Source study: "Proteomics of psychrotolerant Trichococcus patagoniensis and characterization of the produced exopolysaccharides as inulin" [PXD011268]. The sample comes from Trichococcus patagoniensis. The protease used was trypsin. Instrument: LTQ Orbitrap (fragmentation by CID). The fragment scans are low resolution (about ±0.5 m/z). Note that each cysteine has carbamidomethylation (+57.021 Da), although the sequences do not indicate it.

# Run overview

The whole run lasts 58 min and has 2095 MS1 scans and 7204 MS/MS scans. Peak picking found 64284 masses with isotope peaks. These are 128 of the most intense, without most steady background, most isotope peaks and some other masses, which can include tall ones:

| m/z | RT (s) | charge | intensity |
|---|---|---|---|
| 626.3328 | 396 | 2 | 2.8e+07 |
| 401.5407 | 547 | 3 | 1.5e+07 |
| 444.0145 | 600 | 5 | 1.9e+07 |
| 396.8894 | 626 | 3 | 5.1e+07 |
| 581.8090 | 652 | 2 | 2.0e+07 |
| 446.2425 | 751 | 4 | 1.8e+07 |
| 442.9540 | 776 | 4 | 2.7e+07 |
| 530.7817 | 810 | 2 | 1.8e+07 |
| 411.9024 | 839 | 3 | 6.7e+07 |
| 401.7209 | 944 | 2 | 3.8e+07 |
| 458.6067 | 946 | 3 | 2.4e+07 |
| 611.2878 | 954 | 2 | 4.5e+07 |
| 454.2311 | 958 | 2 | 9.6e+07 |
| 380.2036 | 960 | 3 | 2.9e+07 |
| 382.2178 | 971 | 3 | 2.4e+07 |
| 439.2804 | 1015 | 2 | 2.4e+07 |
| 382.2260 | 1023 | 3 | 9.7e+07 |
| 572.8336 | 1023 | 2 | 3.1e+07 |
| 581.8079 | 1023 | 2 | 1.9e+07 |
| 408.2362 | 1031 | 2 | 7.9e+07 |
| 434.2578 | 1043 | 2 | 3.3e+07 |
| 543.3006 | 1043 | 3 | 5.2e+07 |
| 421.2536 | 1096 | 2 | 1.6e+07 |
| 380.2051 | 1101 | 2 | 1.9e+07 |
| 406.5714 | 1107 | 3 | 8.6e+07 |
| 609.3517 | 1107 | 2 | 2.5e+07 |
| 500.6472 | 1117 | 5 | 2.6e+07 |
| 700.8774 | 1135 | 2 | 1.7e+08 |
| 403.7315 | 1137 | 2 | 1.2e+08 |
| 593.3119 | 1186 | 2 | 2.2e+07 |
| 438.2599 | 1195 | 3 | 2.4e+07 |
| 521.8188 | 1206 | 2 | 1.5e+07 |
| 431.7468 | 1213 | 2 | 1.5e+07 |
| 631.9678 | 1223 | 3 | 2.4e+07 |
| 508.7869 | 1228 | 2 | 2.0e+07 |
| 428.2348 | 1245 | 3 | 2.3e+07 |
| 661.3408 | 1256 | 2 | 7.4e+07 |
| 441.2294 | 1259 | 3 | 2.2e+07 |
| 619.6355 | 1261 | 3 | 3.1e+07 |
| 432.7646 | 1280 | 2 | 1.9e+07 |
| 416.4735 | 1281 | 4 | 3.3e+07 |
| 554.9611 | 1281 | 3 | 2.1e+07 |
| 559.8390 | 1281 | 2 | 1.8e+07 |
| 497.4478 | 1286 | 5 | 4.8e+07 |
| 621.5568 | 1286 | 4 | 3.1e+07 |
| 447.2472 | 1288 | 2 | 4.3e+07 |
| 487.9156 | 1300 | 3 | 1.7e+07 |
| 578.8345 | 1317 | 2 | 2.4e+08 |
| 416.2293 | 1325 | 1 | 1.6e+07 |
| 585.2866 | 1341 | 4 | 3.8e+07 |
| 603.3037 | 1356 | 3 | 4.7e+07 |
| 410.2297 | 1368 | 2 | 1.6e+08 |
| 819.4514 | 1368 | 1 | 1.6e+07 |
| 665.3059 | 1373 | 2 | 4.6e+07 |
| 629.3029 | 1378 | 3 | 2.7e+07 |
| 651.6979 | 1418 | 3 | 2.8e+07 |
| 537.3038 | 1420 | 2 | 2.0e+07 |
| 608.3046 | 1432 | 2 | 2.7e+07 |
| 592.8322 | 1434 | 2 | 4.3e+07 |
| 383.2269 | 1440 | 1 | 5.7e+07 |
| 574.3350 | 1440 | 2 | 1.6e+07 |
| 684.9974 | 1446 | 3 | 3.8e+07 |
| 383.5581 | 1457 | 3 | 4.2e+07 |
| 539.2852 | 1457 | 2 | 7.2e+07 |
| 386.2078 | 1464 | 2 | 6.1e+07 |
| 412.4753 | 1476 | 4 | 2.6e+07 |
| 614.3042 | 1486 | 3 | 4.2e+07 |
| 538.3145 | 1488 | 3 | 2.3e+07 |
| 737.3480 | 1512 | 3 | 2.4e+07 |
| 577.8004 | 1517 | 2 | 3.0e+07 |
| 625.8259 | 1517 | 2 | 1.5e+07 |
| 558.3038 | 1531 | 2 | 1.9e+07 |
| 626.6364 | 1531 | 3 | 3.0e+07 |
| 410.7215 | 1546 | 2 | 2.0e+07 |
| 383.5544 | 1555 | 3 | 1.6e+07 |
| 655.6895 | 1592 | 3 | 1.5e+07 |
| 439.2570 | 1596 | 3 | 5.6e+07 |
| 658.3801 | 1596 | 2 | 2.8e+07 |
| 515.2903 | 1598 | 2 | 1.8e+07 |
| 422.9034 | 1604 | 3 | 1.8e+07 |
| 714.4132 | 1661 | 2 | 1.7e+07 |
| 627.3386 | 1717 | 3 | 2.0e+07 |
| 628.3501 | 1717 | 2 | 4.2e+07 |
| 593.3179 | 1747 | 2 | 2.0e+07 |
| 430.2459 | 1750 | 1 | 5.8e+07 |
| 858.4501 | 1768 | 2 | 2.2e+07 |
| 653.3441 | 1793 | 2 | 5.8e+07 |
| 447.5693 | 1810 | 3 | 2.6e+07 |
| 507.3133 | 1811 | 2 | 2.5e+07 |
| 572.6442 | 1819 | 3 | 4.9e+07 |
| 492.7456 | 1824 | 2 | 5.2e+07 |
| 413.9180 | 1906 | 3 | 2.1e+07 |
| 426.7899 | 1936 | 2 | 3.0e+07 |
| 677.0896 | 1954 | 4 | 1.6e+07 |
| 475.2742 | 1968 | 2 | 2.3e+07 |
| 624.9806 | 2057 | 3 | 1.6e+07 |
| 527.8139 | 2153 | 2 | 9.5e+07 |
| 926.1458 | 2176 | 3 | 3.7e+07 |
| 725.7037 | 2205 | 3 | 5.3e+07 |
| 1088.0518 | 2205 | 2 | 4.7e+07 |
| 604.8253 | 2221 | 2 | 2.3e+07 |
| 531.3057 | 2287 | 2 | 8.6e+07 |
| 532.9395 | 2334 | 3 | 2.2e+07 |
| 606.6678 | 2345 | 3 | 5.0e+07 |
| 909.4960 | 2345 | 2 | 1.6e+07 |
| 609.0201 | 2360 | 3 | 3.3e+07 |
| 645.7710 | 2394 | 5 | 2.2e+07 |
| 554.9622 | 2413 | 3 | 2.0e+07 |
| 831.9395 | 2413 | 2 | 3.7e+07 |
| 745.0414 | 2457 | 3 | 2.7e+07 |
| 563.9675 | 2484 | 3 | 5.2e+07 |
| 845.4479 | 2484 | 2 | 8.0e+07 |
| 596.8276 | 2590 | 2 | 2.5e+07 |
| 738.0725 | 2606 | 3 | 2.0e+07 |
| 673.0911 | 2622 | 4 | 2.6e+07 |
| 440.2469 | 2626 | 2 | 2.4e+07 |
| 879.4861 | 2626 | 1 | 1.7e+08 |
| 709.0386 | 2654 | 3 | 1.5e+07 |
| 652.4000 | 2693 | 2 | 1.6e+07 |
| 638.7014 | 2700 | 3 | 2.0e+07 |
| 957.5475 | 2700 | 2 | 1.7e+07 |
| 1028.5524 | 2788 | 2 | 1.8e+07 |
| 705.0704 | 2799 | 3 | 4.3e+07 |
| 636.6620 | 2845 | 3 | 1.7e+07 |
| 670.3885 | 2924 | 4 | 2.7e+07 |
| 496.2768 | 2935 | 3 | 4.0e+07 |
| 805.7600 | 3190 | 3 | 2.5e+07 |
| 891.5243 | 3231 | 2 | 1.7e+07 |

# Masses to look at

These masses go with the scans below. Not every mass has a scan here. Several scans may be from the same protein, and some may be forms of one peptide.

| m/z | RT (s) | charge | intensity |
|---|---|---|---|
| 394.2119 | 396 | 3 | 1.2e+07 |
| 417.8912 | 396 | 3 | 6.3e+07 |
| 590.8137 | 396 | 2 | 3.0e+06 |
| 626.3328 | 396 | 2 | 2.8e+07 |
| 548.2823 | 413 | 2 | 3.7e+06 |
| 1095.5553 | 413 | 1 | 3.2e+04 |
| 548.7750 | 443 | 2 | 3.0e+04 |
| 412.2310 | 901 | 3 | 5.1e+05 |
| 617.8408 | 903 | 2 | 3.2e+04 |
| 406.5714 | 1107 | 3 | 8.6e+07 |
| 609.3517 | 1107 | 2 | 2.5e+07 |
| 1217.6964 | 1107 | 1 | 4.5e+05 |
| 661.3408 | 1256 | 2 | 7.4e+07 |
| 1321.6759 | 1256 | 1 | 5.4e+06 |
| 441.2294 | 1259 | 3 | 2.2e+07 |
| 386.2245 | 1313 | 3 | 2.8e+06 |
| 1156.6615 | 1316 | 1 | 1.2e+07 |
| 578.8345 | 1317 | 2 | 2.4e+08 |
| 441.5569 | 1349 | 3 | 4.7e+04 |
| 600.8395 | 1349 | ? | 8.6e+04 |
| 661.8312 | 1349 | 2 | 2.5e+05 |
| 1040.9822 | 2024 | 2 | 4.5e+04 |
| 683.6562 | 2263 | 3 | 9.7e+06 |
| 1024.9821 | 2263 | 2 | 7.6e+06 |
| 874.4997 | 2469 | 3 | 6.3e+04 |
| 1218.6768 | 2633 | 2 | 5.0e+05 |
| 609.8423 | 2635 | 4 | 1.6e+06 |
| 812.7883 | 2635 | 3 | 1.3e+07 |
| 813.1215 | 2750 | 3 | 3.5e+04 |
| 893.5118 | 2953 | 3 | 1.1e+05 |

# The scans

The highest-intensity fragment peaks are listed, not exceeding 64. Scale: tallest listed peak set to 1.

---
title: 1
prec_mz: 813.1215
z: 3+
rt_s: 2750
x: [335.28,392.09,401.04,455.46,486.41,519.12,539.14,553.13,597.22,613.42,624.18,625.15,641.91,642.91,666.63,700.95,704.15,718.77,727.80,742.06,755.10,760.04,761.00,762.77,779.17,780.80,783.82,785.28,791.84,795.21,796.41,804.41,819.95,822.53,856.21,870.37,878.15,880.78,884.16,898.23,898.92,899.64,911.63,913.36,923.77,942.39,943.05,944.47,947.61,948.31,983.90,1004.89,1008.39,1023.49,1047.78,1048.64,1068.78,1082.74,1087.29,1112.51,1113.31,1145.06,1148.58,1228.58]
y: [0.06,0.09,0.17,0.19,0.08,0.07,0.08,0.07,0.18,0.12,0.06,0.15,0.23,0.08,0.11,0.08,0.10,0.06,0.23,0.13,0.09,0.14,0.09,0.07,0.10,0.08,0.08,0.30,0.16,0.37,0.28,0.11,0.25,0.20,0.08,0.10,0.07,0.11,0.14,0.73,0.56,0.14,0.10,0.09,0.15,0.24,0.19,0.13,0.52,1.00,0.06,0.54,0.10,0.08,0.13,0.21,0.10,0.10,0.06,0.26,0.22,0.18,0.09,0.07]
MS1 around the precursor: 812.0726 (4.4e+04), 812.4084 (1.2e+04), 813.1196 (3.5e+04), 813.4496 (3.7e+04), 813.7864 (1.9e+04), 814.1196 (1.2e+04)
Top hit: AAAESIVPNTTGAAKAIGDVLPELK picked at isotope +1
Certainty: 60%
Other possibilities: AAAESIVPN[Deamidated]TTGAAKAIGDVLPELK (confidence 25%)
A deamidated peptide is hard to tell from a heavier isotope of the unmodified one.
Source protein: Glyceraldehyde-3-phosphate dehydrogenase (C8U37_105161, A0A2T5IN64)
Interpreted peaks (best match):
486.41	y4
727.80	b16^2+
742.06	y15^2+ or y22^3+
870.37	y8 or b19^2+
898.23	y18^2+
947.61	y19^2+
1047.78	y21^2+
1112.51	b12

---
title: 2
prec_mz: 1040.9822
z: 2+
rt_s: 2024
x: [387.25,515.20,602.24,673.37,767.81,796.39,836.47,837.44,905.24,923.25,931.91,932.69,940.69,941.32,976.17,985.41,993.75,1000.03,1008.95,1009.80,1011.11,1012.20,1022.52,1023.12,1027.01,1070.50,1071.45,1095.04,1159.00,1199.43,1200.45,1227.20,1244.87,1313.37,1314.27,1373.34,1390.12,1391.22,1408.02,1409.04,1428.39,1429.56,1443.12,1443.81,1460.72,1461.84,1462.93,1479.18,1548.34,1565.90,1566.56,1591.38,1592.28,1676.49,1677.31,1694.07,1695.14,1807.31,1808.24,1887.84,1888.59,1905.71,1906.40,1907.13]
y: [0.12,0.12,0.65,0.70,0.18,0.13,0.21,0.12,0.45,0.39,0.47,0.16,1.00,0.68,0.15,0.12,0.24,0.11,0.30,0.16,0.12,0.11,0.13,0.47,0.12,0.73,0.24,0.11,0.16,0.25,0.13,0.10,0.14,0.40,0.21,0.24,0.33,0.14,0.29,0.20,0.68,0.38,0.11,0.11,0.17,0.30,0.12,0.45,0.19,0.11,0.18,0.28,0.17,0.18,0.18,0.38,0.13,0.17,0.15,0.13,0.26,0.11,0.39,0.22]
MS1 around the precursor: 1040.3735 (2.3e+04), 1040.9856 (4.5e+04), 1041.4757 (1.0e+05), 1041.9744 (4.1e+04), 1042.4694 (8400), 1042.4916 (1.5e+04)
Top hit: TVAW[Dioxidation]YDNEM[Oxidation]SYASQLVR
Certainty: 90%
Source protein: Glyceraldehyde-3-phosphate dehydrogenase (C8U37_105161, A0A2T5IN64)
Interpreted peaks:
387.25	y3
515.20	y4
602.24	y5
673.37	y6
796.39	y13^2+
836.47	y7
837.44	y7 13C
905.24	y14^2+
923.25	y8
931.91	y15-18^2+
940.69	y15^2+
1011.11	b8
1070.50	y9
1071.45	y9 13C
1199.43	y10
1200.45	y10 13C
1227.20	b10-18
1313.37	y11
1314.27	y11 13C
1428.39	y12
1429.56	y12 13C
1479.18	b12
1548.34	b13-18
1566.56	b13
1591.38	y13
1592.28	y13 13C
1676.49	b14-18
1677.31	b14-18 13C
1807.31	b15
1808.24	b15 13C
1888.59	b16-18
1906.40	b16

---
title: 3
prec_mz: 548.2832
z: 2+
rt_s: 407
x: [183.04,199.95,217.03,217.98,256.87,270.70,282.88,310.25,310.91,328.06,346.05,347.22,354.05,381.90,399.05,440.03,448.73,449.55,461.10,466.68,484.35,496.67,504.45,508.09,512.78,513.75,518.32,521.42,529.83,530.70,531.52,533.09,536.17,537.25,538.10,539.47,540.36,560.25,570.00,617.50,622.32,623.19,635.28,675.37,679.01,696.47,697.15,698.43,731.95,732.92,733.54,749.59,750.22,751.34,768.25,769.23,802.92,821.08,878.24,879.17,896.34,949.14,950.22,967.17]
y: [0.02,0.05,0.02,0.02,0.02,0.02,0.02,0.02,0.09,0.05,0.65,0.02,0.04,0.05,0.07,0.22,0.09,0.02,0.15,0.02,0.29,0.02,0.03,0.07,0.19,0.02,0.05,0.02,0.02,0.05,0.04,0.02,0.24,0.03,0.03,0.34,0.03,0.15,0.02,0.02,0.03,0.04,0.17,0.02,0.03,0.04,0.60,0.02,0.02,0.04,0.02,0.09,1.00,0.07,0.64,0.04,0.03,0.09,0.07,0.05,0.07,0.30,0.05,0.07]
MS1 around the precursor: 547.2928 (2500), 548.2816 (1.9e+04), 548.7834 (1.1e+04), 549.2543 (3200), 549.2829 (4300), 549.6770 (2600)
Top hit: AGAQAHVDAGAK
Certainty: 99%
Source protein: Glyceraldehyde-3-phosphate dehydrogenase (C8U37_105161, A0A2T5IN64)
Interpreted peaks:
217.98	y2
310.91	b4-17
346.05	y4
399.05	b5
448.73	y9^2+
461.10	y5
484.35	y10^2+
508.09	a6
512.78	y11^2+
536.17	b6
537.25	b6 13C
539.47	parent-18^2+
560.25	y6
635.28	b7
697.15	y7
750.22	b8
751.34	b8 13C
768.25	y8
769.23	y8 13C
878.24	b10
896.34	y9

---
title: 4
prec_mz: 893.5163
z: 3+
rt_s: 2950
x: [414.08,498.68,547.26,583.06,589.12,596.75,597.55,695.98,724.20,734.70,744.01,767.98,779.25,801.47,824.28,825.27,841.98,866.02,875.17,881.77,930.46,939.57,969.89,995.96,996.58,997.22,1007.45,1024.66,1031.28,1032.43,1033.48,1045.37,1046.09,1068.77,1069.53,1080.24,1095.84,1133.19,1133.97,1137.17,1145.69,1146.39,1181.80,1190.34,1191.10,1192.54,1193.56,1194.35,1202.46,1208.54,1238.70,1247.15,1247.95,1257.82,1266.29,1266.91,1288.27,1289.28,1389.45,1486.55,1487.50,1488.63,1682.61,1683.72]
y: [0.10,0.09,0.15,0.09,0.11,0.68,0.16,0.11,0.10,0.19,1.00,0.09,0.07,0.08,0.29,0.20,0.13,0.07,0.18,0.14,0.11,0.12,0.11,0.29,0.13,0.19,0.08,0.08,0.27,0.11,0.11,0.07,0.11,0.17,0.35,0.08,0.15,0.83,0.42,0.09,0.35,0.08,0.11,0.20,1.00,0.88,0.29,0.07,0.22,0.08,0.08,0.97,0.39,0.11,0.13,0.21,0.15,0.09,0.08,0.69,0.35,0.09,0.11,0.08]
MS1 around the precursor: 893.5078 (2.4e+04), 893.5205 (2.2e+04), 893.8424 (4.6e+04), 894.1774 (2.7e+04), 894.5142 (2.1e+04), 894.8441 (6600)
Top hit: GKLDGAAQRVPVPTGSLTELVTVLEK
Certainty: 99%
Source protein: Glyceraldehyde-3-phosphate dehydrogenase (C8U37_105161, A0A2T5IN64)
Interpreted peaks:
414.08	b4
498.68	b10^2+
547.26	b11^2+
589.12	y5
596.75	b12^2+
695.98	b14^2+
724.20	b15^2+ or b8-17
734.70	y14-18^2+
744.01	y14^2+
767.98	b16^2+
801.47	y7
824.28	b17^2+
841.98	y16^2+
866.02	b18-18^2+
875.17	b18^2+
930.46	y8 or b19-18^2+
939.57	b19^2+
969.89	y18^2+
995.96	b20^2+
1024.66	y19-18^2+
1031.28	y9
1032.43	y9 13C
1033.48	y19^2+
1045.37	b21^2+
1069.53	y20^2+
1133.19	y22^2+
1145.69	b23^2+
1191.10	y23^2+
1192.54	b12
1193.56	b12 13C
1202.46	b24^2+
1247.15	y24^2+
1266.91	b25^2+
1389.45	y13
1486.55	y14
1487.50	y14 13C
1682.61	y16
1683.72	y16 13C

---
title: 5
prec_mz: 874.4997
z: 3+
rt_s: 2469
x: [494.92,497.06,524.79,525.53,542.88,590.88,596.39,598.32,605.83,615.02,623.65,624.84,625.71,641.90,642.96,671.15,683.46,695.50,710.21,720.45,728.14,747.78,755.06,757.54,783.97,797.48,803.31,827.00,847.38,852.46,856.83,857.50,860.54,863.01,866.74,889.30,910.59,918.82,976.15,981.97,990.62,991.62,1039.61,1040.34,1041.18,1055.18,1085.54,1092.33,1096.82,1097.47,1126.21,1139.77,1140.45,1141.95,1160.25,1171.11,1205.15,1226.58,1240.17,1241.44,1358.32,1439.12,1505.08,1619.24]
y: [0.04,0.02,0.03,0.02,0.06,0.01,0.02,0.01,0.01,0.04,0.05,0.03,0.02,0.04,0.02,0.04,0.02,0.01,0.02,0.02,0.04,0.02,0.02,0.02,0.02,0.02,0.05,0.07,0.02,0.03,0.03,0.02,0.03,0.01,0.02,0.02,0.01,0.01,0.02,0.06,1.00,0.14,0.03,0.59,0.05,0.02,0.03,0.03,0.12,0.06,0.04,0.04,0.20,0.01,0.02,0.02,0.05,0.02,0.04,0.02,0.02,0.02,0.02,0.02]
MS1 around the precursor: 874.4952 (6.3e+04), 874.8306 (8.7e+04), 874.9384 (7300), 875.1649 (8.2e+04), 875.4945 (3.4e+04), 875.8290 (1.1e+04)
Top hit: AAAESIVPNTTGAAKAIGDVLPELKGK
Certainty: 90%
Source protein: Glyceraldehyde-3-phosphate dehydrogenase (C8U37_105161, A0A2T5IN64)
Interpreted peaks:
542.88	b6
641.90	b7
642.96	b7 13C
671.15	y6
827.00	y25^3+
990.62	y20^2+
1040.34	y21^2+
1096.82	y22^2+
1140.45	y23^2+
1240.17	y25^2+

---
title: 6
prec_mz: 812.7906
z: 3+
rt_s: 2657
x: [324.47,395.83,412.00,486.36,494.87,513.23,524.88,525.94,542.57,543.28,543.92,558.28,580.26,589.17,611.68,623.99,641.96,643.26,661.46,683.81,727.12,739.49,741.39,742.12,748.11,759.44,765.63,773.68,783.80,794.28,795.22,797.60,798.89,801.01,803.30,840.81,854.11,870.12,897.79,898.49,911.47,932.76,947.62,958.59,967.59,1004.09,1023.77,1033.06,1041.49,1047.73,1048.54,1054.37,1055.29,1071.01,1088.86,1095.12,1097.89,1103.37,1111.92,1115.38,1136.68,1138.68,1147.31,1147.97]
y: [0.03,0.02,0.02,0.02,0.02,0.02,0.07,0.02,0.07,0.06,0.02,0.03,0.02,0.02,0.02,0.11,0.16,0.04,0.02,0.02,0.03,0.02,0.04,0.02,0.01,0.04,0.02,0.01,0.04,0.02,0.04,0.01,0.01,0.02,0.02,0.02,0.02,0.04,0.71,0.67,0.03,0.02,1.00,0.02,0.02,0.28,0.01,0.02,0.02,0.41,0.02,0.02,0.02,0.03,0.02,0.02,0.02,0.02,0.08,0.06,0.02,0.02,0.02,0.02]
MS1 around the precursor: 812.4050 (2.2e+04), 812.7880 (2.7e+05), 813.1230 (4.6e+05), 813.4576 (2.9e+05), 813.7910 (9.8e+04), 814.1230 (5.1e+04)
Against scan 5, the neutral mass is about 185.13 Da lighter. The peaks in common include that scan's b7. Shifted by that mass, divided by the ion's charge: scan 5's y20^2+ to 897.79 (y18^2+ here), y21^2+ to 947.62 (y19^2+ here), y22^2+ to 1004.09 (y20^2+ here), y23^2+ to 1047.73 (y21^2+ here).
Top hit: AAAESIVPNTTGAAKAIGDVLPELK
Certainty: 99%
Source protein: Glyceraldehyde-3-phosphate dehydrogenase (C8U37_105161, A0A2T5IN64)
Interpreted peaks:
524.88	b6-18
525.94	b6-18 13C
623.99	b7-18
641.96	b7
727.12	b16^2+
795.22	y7-18
870.12	y8
897.79	y18^2+
947.62	y19^2+
1004.09	y20^2+
1047.73	y21^2+
1055.29	b11
1088.86	b23^2+
1111.92	y22^2+

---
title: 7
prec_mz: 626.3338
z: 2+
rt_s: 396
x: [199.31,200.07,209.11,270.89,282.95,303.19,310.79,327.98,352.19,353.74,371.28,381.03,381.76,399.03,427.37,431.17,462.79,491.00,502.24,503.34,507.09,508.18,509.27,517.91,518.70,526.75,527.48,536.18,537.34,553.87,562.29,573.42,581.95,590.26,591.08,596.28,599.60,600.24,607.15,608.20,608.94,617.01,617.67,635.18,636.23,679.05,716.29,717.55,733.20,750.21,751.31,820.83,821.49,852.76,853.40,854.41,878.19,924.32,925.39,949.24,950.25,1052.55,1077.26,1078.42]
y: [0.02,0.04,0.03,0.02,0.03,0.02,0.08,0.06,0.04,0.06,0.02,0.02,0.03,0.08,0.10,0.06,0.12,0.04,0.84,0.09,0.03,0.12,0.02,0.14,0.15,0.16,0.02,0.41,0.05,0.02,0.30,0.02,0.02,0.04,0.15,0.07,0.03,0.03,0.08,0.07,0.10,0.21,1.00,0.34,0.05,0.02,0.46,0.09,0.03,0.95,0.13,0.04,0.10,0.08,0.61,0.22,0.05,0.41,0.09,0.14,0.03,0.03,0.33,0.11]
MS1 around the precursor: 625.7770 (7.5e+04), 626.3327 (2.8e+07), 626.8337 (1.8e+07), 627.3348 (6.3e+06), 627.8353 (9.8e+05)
Against scan 3, this peptide measures about 156.10 Da heavier. The peaks in common include scan 3's b5, b6, b7, b8 and b10. Shifted by that mass: that scan's y4 to 502.24 (y5 here), y6 to 716.29 (y7 here), y7 to 853.40 (y8 here), y8 to 924.32 (y9 here), y9 to 1052.55 (y10 here).
Top hit: AGAQAHVDAGAKR
Certainty: 99%
Source protein: Glyceraldehyde-3-phosphate dehydrogenase (C8U37_105161, A0A2T5IN64)
Interpreted peaks:
200.07	b3
303.19	y2
327.98	b4
381.03	b5-18
399.03	b5
427.37	y8^2+
431.17	y4
462.79	y9^2+
502.24	y5
503.34	y5 13C
508.18	a6
517.91	y10-18^2+ or b6-18
526.75	y10^2+
536.18	b6
537.34	b6 13C
562.29	y11^2+
591.08	y12^2+
600.24	y6-17
607.15	a7
635.18	b7
636.23	b7 13C
716.29	y7
733.20	b8-17
750.21	b8
751.31	b8 13C
821.49	b9
853.40	y8
854.41	y8 13C
878.19	b10
924.32	y9
925.39	y9 13C
949.24	b11
950.25	b11 13C
1052.55	y10
1077.26	b12
1078.42	b12 13C

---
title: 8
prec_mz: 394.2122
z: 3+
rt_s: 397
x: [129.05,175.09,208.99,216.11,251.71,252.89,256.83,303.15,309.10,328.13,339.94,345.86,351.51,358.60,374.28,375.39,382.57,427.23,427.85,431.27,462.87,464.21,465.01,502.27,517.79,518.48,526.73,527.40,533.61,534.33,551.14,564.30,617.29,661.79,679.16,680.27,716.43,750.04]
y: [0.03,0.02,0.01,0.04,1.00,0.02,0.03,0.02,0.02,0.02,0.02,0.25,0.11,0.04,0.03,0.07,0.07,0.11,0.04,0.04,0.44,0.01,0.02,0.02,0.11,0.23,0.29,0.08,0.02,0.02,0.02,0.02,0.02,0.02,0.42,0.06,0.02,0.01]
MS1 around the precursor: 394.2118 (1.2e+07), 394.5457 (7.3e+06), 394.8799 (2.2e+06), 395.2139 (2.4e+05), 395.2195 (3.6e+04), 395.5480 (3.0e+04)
Against scan 7, this peptide measures about 71.04 Da lighter. The two peak together, so the shorter may have broken off the longer in the ion source. Shared peaks include scan 7's y4, y5, y8^2+, y9^2+ and y10^2+. Shifted by that mass: scan 7's b3 to 129.05 (b2 here), b5 to 328.13 (b4 here), b7 to 564.30 (b6 here), b8 to 679.16 (b7 here).
Top hit: GAQAHVDAGAKR
Certainty: 99%
Source protein: Glyceraldehyde-3-phosphate dehydrogenase (C8U37_105161, A0A2T5IN64)
Interpreted peaks:
129.05	b2
216.11	y4^2+
251.71	y5^2+
328.13	b4
345.86	y10-18^3+ or y10-17^3+
351.51	y10^3+
358.60	y7^2+
374.28	y3
427.23	y8^2+
431.27	y4
462.87	y9^2+
502.27	y5
517.79	y10-18^2+
518.48	y10-17^2+
526.73	y10^2+
564.30	b6
617.29	y6
679.16	b7
680.27	b7 13C

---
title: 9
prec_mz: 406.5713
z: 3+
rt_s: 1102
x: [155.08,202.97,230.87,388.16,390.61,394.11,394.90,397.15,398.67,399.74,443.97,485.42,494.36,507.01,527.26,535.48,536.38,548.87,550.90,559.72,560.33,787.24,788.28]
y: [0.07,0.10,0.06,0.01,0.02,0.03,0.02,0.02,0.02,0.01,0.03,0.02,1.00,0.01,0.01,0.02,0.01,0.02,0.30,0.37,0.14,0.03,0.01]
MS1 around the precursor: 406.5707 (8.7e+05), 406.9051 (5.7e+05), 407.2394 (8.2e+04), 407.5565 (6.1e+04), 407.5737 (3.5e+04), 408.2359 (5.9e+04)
Top hit: VMTVGDKQLVK
Certainty: 99%
Source protein: Glyceraldehyde-3-phosphate dehydrogenase (C8U37_105161, A0A2T5IN64)
Interpreted peaks:
202.97	a2
230.87	b2
394.11	y7^2+
443.97	y8^2+
485.42	y9-18^2+
494.36	y9^2+
550.90	y10-18^2+
559.72	y10^2+
787.24	y7
788.28	y7 13C

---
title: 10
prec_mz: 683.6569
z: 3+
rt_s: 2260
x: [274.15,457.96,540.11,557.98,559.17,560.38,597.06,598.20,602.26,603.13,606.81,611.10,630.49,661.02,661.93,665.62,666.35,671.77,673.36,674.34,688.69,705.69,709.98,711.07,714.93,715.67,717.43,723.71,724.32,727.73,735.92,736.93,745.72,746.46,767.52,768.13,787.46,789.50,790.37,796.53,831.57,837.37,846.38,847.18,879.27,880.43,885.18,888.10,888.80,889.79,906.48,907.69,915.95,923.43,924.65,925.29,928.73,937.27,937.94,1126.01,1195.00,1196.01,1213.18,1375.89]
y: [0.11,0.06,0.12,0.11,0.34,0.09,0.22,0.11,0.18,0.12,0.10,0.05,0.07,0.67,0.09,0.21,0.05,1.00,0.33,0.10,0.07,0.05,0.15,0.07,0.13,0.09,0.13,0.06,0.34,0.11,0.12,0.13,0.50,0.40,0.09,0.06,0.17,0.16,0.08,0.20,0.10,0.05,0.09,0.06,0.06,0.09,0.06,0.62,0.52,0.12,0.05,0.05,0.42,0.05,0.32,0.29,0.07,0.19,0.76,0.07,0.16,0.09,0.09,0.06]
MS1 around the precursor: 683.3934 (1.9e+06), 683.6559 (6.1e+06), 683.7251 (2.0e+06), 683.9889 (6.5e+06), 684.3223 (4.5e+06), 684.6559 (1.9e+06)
Against scan 2, this peptide measures about 32.00 Da lighter. Recurring here: scan 2's y5, y6, y8 and y13^2+. Moved by the same mass, divided by the ion's charge: that scan's y15^2+ to 924.65.
Top hit: TVAWYDNEM[Oxidation]SYASQLVR
Certainty: 99%
Source protein: Glyceraldehyde-3-phosphate dehydrogenase (C8U37_105161, A0A2T5IN64)
Interpreted peaks:
274.15	y2
602.26	y5
673.36	y6
674.34	y6 13C
688.69	b11^2+
714.93	y12^2+
724.32	b12^2+
768.13	b13^2+
787.46	y13-18^2+
796.53	y13^2+
888.10	b15^2+
906.48	y8-17
915.95	y15-18^2+
923.43	y8
924.65	y15^2+
937.94	b16^2+

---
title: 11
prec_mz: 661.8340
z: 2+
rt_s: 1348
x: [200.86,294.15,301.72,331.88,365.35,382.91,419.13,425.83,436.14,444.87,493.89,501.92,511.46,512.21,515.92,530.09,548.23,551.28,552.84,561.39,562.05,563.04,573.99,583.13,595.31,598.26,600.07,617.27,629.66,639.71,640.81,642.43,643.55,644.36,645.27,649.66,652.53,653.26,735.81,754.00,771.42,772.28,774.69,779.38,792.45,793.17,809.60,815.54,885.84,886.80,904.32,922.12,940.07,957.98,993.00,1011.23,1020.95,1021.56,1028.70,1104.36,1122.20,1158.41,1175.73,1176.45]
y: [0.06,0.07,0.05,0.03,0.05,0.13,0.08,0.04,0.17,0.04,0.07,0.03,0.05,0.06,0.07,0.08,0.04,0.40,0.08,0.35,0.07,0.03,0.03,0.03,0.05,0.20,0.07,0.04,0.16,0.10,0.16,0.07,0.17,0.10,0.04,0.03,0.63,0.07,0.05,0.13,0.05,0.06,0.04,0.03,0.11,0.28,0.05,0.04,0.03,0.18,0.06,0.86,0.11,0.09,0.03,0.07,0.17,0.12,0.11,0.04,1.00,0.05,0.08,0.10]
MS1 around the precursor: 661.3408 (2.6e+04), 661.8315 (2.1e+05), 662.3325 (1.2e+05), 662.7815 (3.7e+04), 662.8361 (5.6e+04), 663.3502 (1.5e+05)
Top hit: TVTVEEIN[Deamidated]AAM[Oxidation]K
Certainty: 99%
Source protein: Glyceraldehyde-3-phosphate dehydrogenase (C8U37_105161, A0A2T5IN64)
Interpreted peaks:
200.86	b2
294.15	y2
382.91	b4-18
419.13	y4-17
436.14	y4
512.21	b5-18
530.09	b5
551.28	y5
552.84	y10-18^2+
561.39	y10^2+
652.53	parent-18^2+
772.28	b7
793.17	y7
904.32	y8-18
922.12	y8
1011.23	b10-18
1021.56	y9
1104.36	y10-18
1122.20	y10
1158.41	b11-18
1176.45	b11

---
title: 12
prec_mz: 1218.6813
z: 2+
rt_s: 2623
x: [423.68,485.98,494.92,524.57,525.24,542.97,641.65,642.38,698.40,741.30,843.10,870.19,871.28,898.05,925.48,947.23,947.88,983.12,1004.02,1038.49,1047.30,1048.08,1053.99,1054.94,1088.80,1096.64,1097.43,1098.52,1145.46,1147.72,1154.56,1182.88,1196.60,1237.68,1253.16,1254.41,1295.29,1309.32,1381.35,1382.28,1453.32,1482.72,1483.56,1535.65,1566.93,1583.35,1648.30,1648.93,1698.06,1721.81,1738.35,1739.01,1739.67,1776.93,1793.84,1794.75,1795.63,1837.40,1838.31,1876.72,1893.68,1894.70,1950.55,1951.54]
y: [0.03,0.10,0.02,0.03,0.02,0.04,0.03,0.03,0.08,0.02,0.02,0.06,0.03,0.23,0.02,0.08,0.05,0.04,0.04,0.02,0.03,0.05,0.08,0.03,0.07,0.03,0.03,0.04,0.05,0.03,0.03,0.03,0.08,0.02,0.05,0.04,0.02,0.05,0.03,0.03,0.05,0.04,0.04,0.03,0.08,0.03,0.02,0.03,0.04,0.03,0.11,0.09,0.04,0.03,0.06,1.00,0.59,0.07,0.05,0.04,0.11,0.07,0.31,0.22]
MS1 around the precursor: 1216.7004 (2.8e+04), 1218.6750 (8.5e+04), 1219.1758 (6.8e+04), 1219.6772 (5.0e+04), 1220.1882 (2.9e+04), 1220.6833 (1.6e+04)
Same neutral mass as scan 6, in a different charge state. The peaks in common include that scan's b7, y18^2+, y19^2+ and y20^2+.
Top hit: AAAESIVPNTTGAAKAIGDVLPELK
Certainty: 99%
Source protein: Glyceraldehyde-3-phosphate dehydrogenase (C8U37_105161, A0A2T5IN64)
Interpreted peaks:
485.98	y4
525.24	b6-18
542.97	b6
642.38	b7
698.40	y6
898.05	y18^2+
947.23	y19^2+
1004.02	y20^2+
1147.72	y23^2+
1482.72	y15
1483.56	y15 13C
1721.81	b19-17
1739.01	b19
1776.93	y18-18
1794.75	y18
1795.63	y18 13C
1893.68	y19
1894.70	y19 13C

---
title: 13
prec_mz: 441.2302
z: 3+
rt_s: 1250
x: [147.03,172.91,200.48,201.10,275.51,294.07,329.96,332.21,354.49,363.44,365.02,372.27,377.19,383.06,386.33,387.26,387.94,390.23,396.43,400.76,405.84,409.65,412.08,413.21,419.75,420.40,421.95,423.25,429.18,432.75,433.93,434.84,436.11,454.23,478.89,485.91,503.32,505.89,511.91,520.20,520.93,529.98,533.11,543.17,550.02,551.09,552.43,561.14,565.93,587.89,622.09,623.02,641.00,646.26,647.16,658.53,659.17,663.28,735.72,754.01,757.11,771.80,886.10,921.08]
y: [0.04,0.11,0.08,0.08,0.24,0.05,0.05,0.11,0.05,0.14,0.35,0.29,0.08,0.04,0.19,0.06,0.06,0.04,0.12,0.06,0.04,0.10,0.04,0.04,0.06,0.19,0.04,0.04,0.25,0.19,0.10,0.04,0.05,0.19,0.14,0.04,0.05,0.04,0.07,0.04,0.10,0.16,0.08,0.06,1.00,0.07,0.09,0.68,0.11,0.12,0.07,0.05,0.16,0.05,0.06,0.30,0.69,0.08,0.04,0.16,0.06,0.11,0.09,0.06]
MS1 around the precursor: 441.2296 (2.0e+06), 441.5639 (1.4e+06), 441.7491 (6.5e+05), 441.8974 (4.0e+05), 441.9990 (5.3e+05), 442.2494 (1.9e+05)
Relative to scan 11, the neutral mass is about 0.98 Da lighter. The peaks in common include that scan's b5, y2, y4 and y10^2+.
Top hit: TVTVEEINAAM[Oxidation]K
Certainty: 99%
Source protein: Glyceraldehyde-3-phosphate dehydrogenase (C8U37_105161, A0A2T5IN64)
Interpreted peaks:
147.03	y1
172.91	a2
275.51	y5^2+
294.07	y2
329.96	b6^2+
332.21	y6^2+
365.02	y3
383.06	b4-18
396.43	y7^2+
436.11	y4
478.89	b9^2+
529.98	b5
533.11	y5-17
550.02	y5
551.09	y5 13C
561.14	y10^2+
659.17	b6
663.28	y6
886.10	b8

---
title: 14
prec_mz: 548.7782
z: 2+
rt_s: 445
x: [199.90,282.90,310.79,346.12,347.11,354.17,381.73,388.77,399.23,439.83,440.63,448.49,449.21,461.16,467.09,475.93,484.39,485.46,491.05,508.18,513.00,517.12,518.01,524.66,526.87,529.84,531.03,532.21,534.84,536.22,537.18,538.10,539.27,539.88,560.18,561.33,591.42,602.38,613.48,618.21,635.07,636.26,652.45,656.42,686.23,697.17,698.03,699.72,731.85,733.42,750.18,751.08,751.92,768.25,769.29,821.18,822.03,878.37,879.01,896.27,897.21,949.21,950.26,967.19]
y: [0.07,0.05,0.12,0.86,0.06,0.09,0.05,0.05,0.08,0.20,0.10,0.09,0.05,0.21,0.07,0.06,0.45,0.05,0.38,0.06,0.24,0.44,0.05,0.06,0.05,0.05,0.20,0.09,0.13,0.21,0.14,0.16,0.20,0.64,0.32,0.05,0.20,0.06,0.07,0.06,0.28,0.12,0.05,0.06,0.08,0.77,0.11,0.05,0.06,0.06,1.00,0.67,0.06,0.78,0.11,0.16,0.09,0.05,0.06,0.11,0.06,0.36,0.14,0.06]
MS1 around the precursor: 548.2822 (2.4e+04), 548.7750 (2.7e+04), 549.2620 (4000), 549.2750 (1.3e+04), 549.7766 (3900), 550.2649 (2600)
Top hit: AGAQAHVDAGAK picked at isotope +1
Certainty: 75%
Other possibilities: AGAQ[Deamidated]AHVDAGAK (confidence 15%)
A deamidated peptide is hard to tell from a heavier isotope of the unmodified one.
Source protein: Glyceraldehyde-3-phosphate dehydrogenase (C8U37_105161, A0A2T5IN64)
Interpreted peaks (best match):
310.79	b4-17
346.12	y4
399.23	b5
439.83	b10^2+ or y9-18^2+
448.49	y9^2+
461.16	y5
484.39	y10^2+
508.18	a6
513.00	y11^2+
536.22	b6
539.27	parent-18^2+
560.18	y6
561.33	y6 13C
618.21	b7-17
635.07	b7
636.26	b7 13C
697.17	y7
698.03	y7 13C
750.18	b8
768.25	y8
769.29	y8 13C
821.18	b9
822.03	b9 13C
896.27	y9
897.21	y9 13C
949.21	b11
950.26	b11 13C

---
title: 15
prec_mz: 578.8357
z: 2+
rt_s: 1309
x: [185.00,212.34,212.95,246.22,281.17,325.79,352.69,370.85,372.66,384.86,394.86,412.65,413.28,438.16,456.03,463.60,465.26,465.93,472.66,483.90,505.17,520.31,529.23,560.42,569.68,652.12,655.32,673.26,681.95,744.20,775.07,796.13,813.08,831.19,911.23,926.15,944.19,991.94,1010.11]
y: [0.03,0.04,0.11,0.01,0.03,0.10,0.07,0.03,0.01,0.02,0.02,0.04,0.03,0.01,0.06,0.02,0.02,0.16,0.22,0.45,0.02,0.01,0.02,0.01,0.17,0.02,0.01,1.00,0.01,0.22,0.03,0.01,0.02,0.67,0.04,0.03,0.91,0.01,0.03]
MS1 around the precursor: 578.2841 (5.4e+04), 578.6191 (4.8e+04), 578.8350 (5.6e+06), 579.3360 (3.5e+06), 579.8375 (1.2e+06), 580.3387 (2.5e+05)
Top hit: VLLSAPAGSDVK
Certainty: 99%
Source protein: Glyceraldehyde-3-phosphate dehydrogenase (C8U37_105161, A0A2T5IN64)
Interpreted peaks:
185.00	a2
212.95	b2
325.79	b3
413.28	b4
456.03	a5
463.60	y10-18^2+
465.93	b5-18
472.66	y10^2+
483.90	b5
529.23	y11^2+
569.68	parent-18^2+
673.26	y7
744.20	y8
831.19	y9
911.23	b10
926.15	y10-18
944.19	y10
1010.11	b11

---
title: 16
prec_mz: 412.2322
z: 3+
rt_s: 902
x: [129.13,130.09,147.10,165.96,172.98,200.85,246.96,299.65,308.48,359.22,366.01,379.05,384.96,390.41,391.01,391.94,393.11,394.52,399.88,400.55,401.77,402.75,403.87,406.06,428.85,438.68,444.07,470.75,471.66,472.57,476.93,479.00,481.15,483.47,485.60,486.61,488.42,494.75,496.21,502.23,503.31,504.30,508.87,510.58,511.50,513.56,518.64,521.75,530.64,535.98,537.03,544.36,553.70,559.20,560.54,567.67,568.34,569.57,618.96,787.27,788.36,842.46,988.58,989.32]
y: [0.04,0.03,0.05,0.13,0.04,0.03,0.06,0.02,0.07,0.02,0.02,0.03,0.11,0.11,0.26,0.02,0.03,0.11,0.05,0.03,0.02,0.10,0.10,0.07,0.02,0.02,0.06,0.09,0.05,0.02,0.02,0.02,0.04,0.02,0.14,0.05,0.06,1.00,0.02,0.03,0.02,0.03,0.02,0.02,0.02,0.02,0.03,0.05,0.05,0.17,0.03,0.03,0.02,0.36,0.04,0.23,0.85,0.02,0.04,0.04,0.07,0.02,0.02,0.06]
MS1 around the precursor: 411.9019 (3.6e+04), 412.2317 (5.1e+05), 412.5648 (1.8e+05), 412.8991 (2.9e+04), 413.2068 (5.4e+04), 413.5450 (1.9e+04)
Compared with scan 9, this peptide measures about 16.98 Da heavier. The peaks in common include scan 9's y7^2+, y8^2+ and y9^2+. Shifted by that mass, divided by the ion's charge: scan 9's y10^2+ to 568.34.
Top hit: VM[Oxidation]TVGDKQ[Deamidated]LVK
Certainty: 99%
Source protein: Glyceraldehyde-3-phosphate dehydrogenase (C8U37_105161, A0A2T5IN64)
Interpreted peaks:
147.10	y1
246.96	b2
359.22	y3
394.52	y7^2+
438.68	b8^2+
444.07	y8^2+
485.60	y9-18^2+
494.75	y9^2+
504.30	b5
535.98	b10-18^2+
559.20	y10-18^2+
568.34	y10^2+
788.36	y7
988.58	y9
989.32	b9

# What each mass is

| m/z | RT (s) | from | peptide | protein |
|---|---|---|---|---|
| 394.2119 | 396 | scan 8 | GAQAHVDAGAKR | Glyceraldehyde-3-phosphate dehydrogenase (A0A2T5IN64) |
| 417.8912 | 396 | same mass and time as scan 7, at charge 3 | AGAQAHVDAGAKR | Glyceraldehyde-3-phosphate dehydrogenase (A0A2T5IN64) |
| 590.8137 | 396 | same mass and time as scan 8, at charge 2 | GAQAHVDAGAKR | Glyceraldehyde-3-phosphate dehydrogenase (A0A2T5IN64) |
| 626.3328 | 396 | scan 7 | AGAQAHVDAGAKR | Glyceraldehyde-3-phosphate dehydrogenase (A0A2T5IN64) |
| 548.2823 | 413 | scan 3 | AGAQAHVDAGAK | Glyceraldehyde-3-phosphate dehydrogenase (A0A2T5IN64) |
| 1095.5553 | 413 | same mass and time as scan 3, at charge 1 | AGAQAHVDAGAK | Glyceraldehyde-3-phosphate dehydrogenase (A0A2T5IN64) |
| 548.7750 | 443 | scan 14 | AGAQAHVDAGAK picked at isotope +1 (uncertain) | Glyceraldehyde-3-phosphate dehydrogenase (A0A2T5IN64) |
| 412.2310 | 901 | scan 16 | VM[Oxidation]TVGDKQ[Deamidated]LVK | Glyceraldehyde-3-phosphate dehydrogenase (A0A2T5IN64) |
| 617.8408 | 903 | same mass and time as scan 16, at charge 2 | VM[Oxidation]TVGDKQ[Deamidated]LVK | Glyceraldehyde-3-phosphate dehydrogenase (A0A2T5IN64) |
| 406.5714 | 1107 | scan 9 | VMTVGDKQLVK | Glyceraldehyde-3-phosphate dehydrogenase (A0A2T5IN64) |
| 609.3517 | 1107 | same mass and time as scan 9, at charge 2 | VMTVGDKQLVK | Glyceraldehyde-3-phosphate dehydrogenase (A0A2T5IN64) |
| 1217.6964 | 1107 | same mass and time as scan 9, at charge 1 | VMTVGDKQLVK | Glyceraldehyde-3-phosphate dehydrogenase (A0A2T5IN64) |
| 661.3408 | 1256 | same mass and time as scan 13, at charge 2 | TVTVEEINAAM[Oxidation]K | Glyceraldehyde-3-phosphate dehydrogenase (A0A2T5IN64) |
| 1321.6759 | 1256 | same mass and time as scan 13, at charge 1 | TVTVEEINAAM[Oxidation]K | Glyceraldehyde-3-phosphate dehydrogenase (A0A2T5IN64) |
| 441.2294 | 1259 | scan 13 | TVTVEEINAAM[Oxidation]K | Glyceraldehyde-3-phosphate dehydrogenase (A0A2T5IN64) |
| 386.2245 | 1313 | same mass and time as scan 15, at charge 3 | VLLSAPAGSDVK | Glyceraldehyde-3-phosphate dehydrogenase (A0A2T5IN64) |
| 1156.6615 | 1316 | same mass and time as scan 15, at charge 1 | VLLSAPAGSDVK | Glyceraldehyde-3-phosphate dehydrogenase (A0A2T5IN64) |
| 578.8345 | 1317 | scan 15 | VLLSAPAGSDVK | Glyceraldehyde-3-phosphate dehydrogenase (A0A2T5IN64) |
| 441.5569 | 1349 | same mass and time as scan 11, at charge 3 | TVTVEEIN[Deamidated]AAM[Oxidation]K | Glyceraldehyde-3-phosphate dehydrogenase (A0A2T5IN64) |
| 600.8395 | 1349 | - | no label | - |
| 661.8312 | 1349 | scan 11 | TVTVEEIN[Deamidated]AAM[Oxidation]K | Glyceraldehyde-3-phosphate dehydrogenase (A0A2T5IN64) |
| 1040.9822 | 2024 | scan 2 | TVAW[Dioxidation]YDNEM[Oxidation]SYASQLVR | Glyceraldehyde-3-phosphate dehydrogenase (A0A2T5IN64) |
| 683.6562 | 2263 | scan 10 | TVAWYDNEM[Oxidation]SYASQLVR | Glyceraldehyde-3-phosphate dehydrogenase (A0A2T5IN64) |
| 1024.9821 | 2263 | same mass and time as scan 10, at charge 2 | TVAWYDNEM[Oxidation]SYASQLVR | Glyceraldehyde-3-phosphate dehydrogenase (A0A2T5IN64) |
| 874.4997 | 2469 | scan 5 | AAAESIVPNTTGAAKAIGDVLPELKGK | Glyceraldehyde-3-phosphate dehydrogenase (A0A2T5IN64) |
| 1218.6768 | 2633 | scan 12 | AAAESIVPNTTGAAKAIGDVLPELK | Glyceraldehyde-3-phosphate dehydrogenase (A0A2T5IN64) |
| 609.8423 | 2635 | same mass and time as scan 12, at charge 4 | AAAESIVPNTTGAAKAIGDVLPELK | Glyceraldehyde-3-phosphate dehydrogenase (A0A2T5IN64) |
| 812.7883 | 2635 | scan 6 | AAAESIVPNTTGAAKAIGDVLPELK | Glyceraldehyde-3-phosphate dehydrogenase (A0A2T5IN64) |
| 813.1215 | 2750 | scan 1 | AAAESIVPNTTGAAKAIGDVLPELK picked at isotope +1 (uncertain) | Glyceraldehyde-3-phosphate dehydrogenase (A0A2T5IN64) |
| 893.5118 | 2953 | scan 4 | GKLDGAAQRVPVPTGSLTELVTVLEK | Glyceraldehyde-3-phosphate dehydrogenase (A0A2T5IN64) |

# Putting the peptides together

- Scans 1, 2, 3, 4, 5, 6, 7, 8, 9, 10, 11, 12, 13, 14, 15 and 16: 10 peptides of Glyceraldehyde-3-phosphate dehydrogenase (C8U37_105161, A0A2T5IN64). These scans cover residues 104-128, 201-263 and 298-325 of its 333 residues.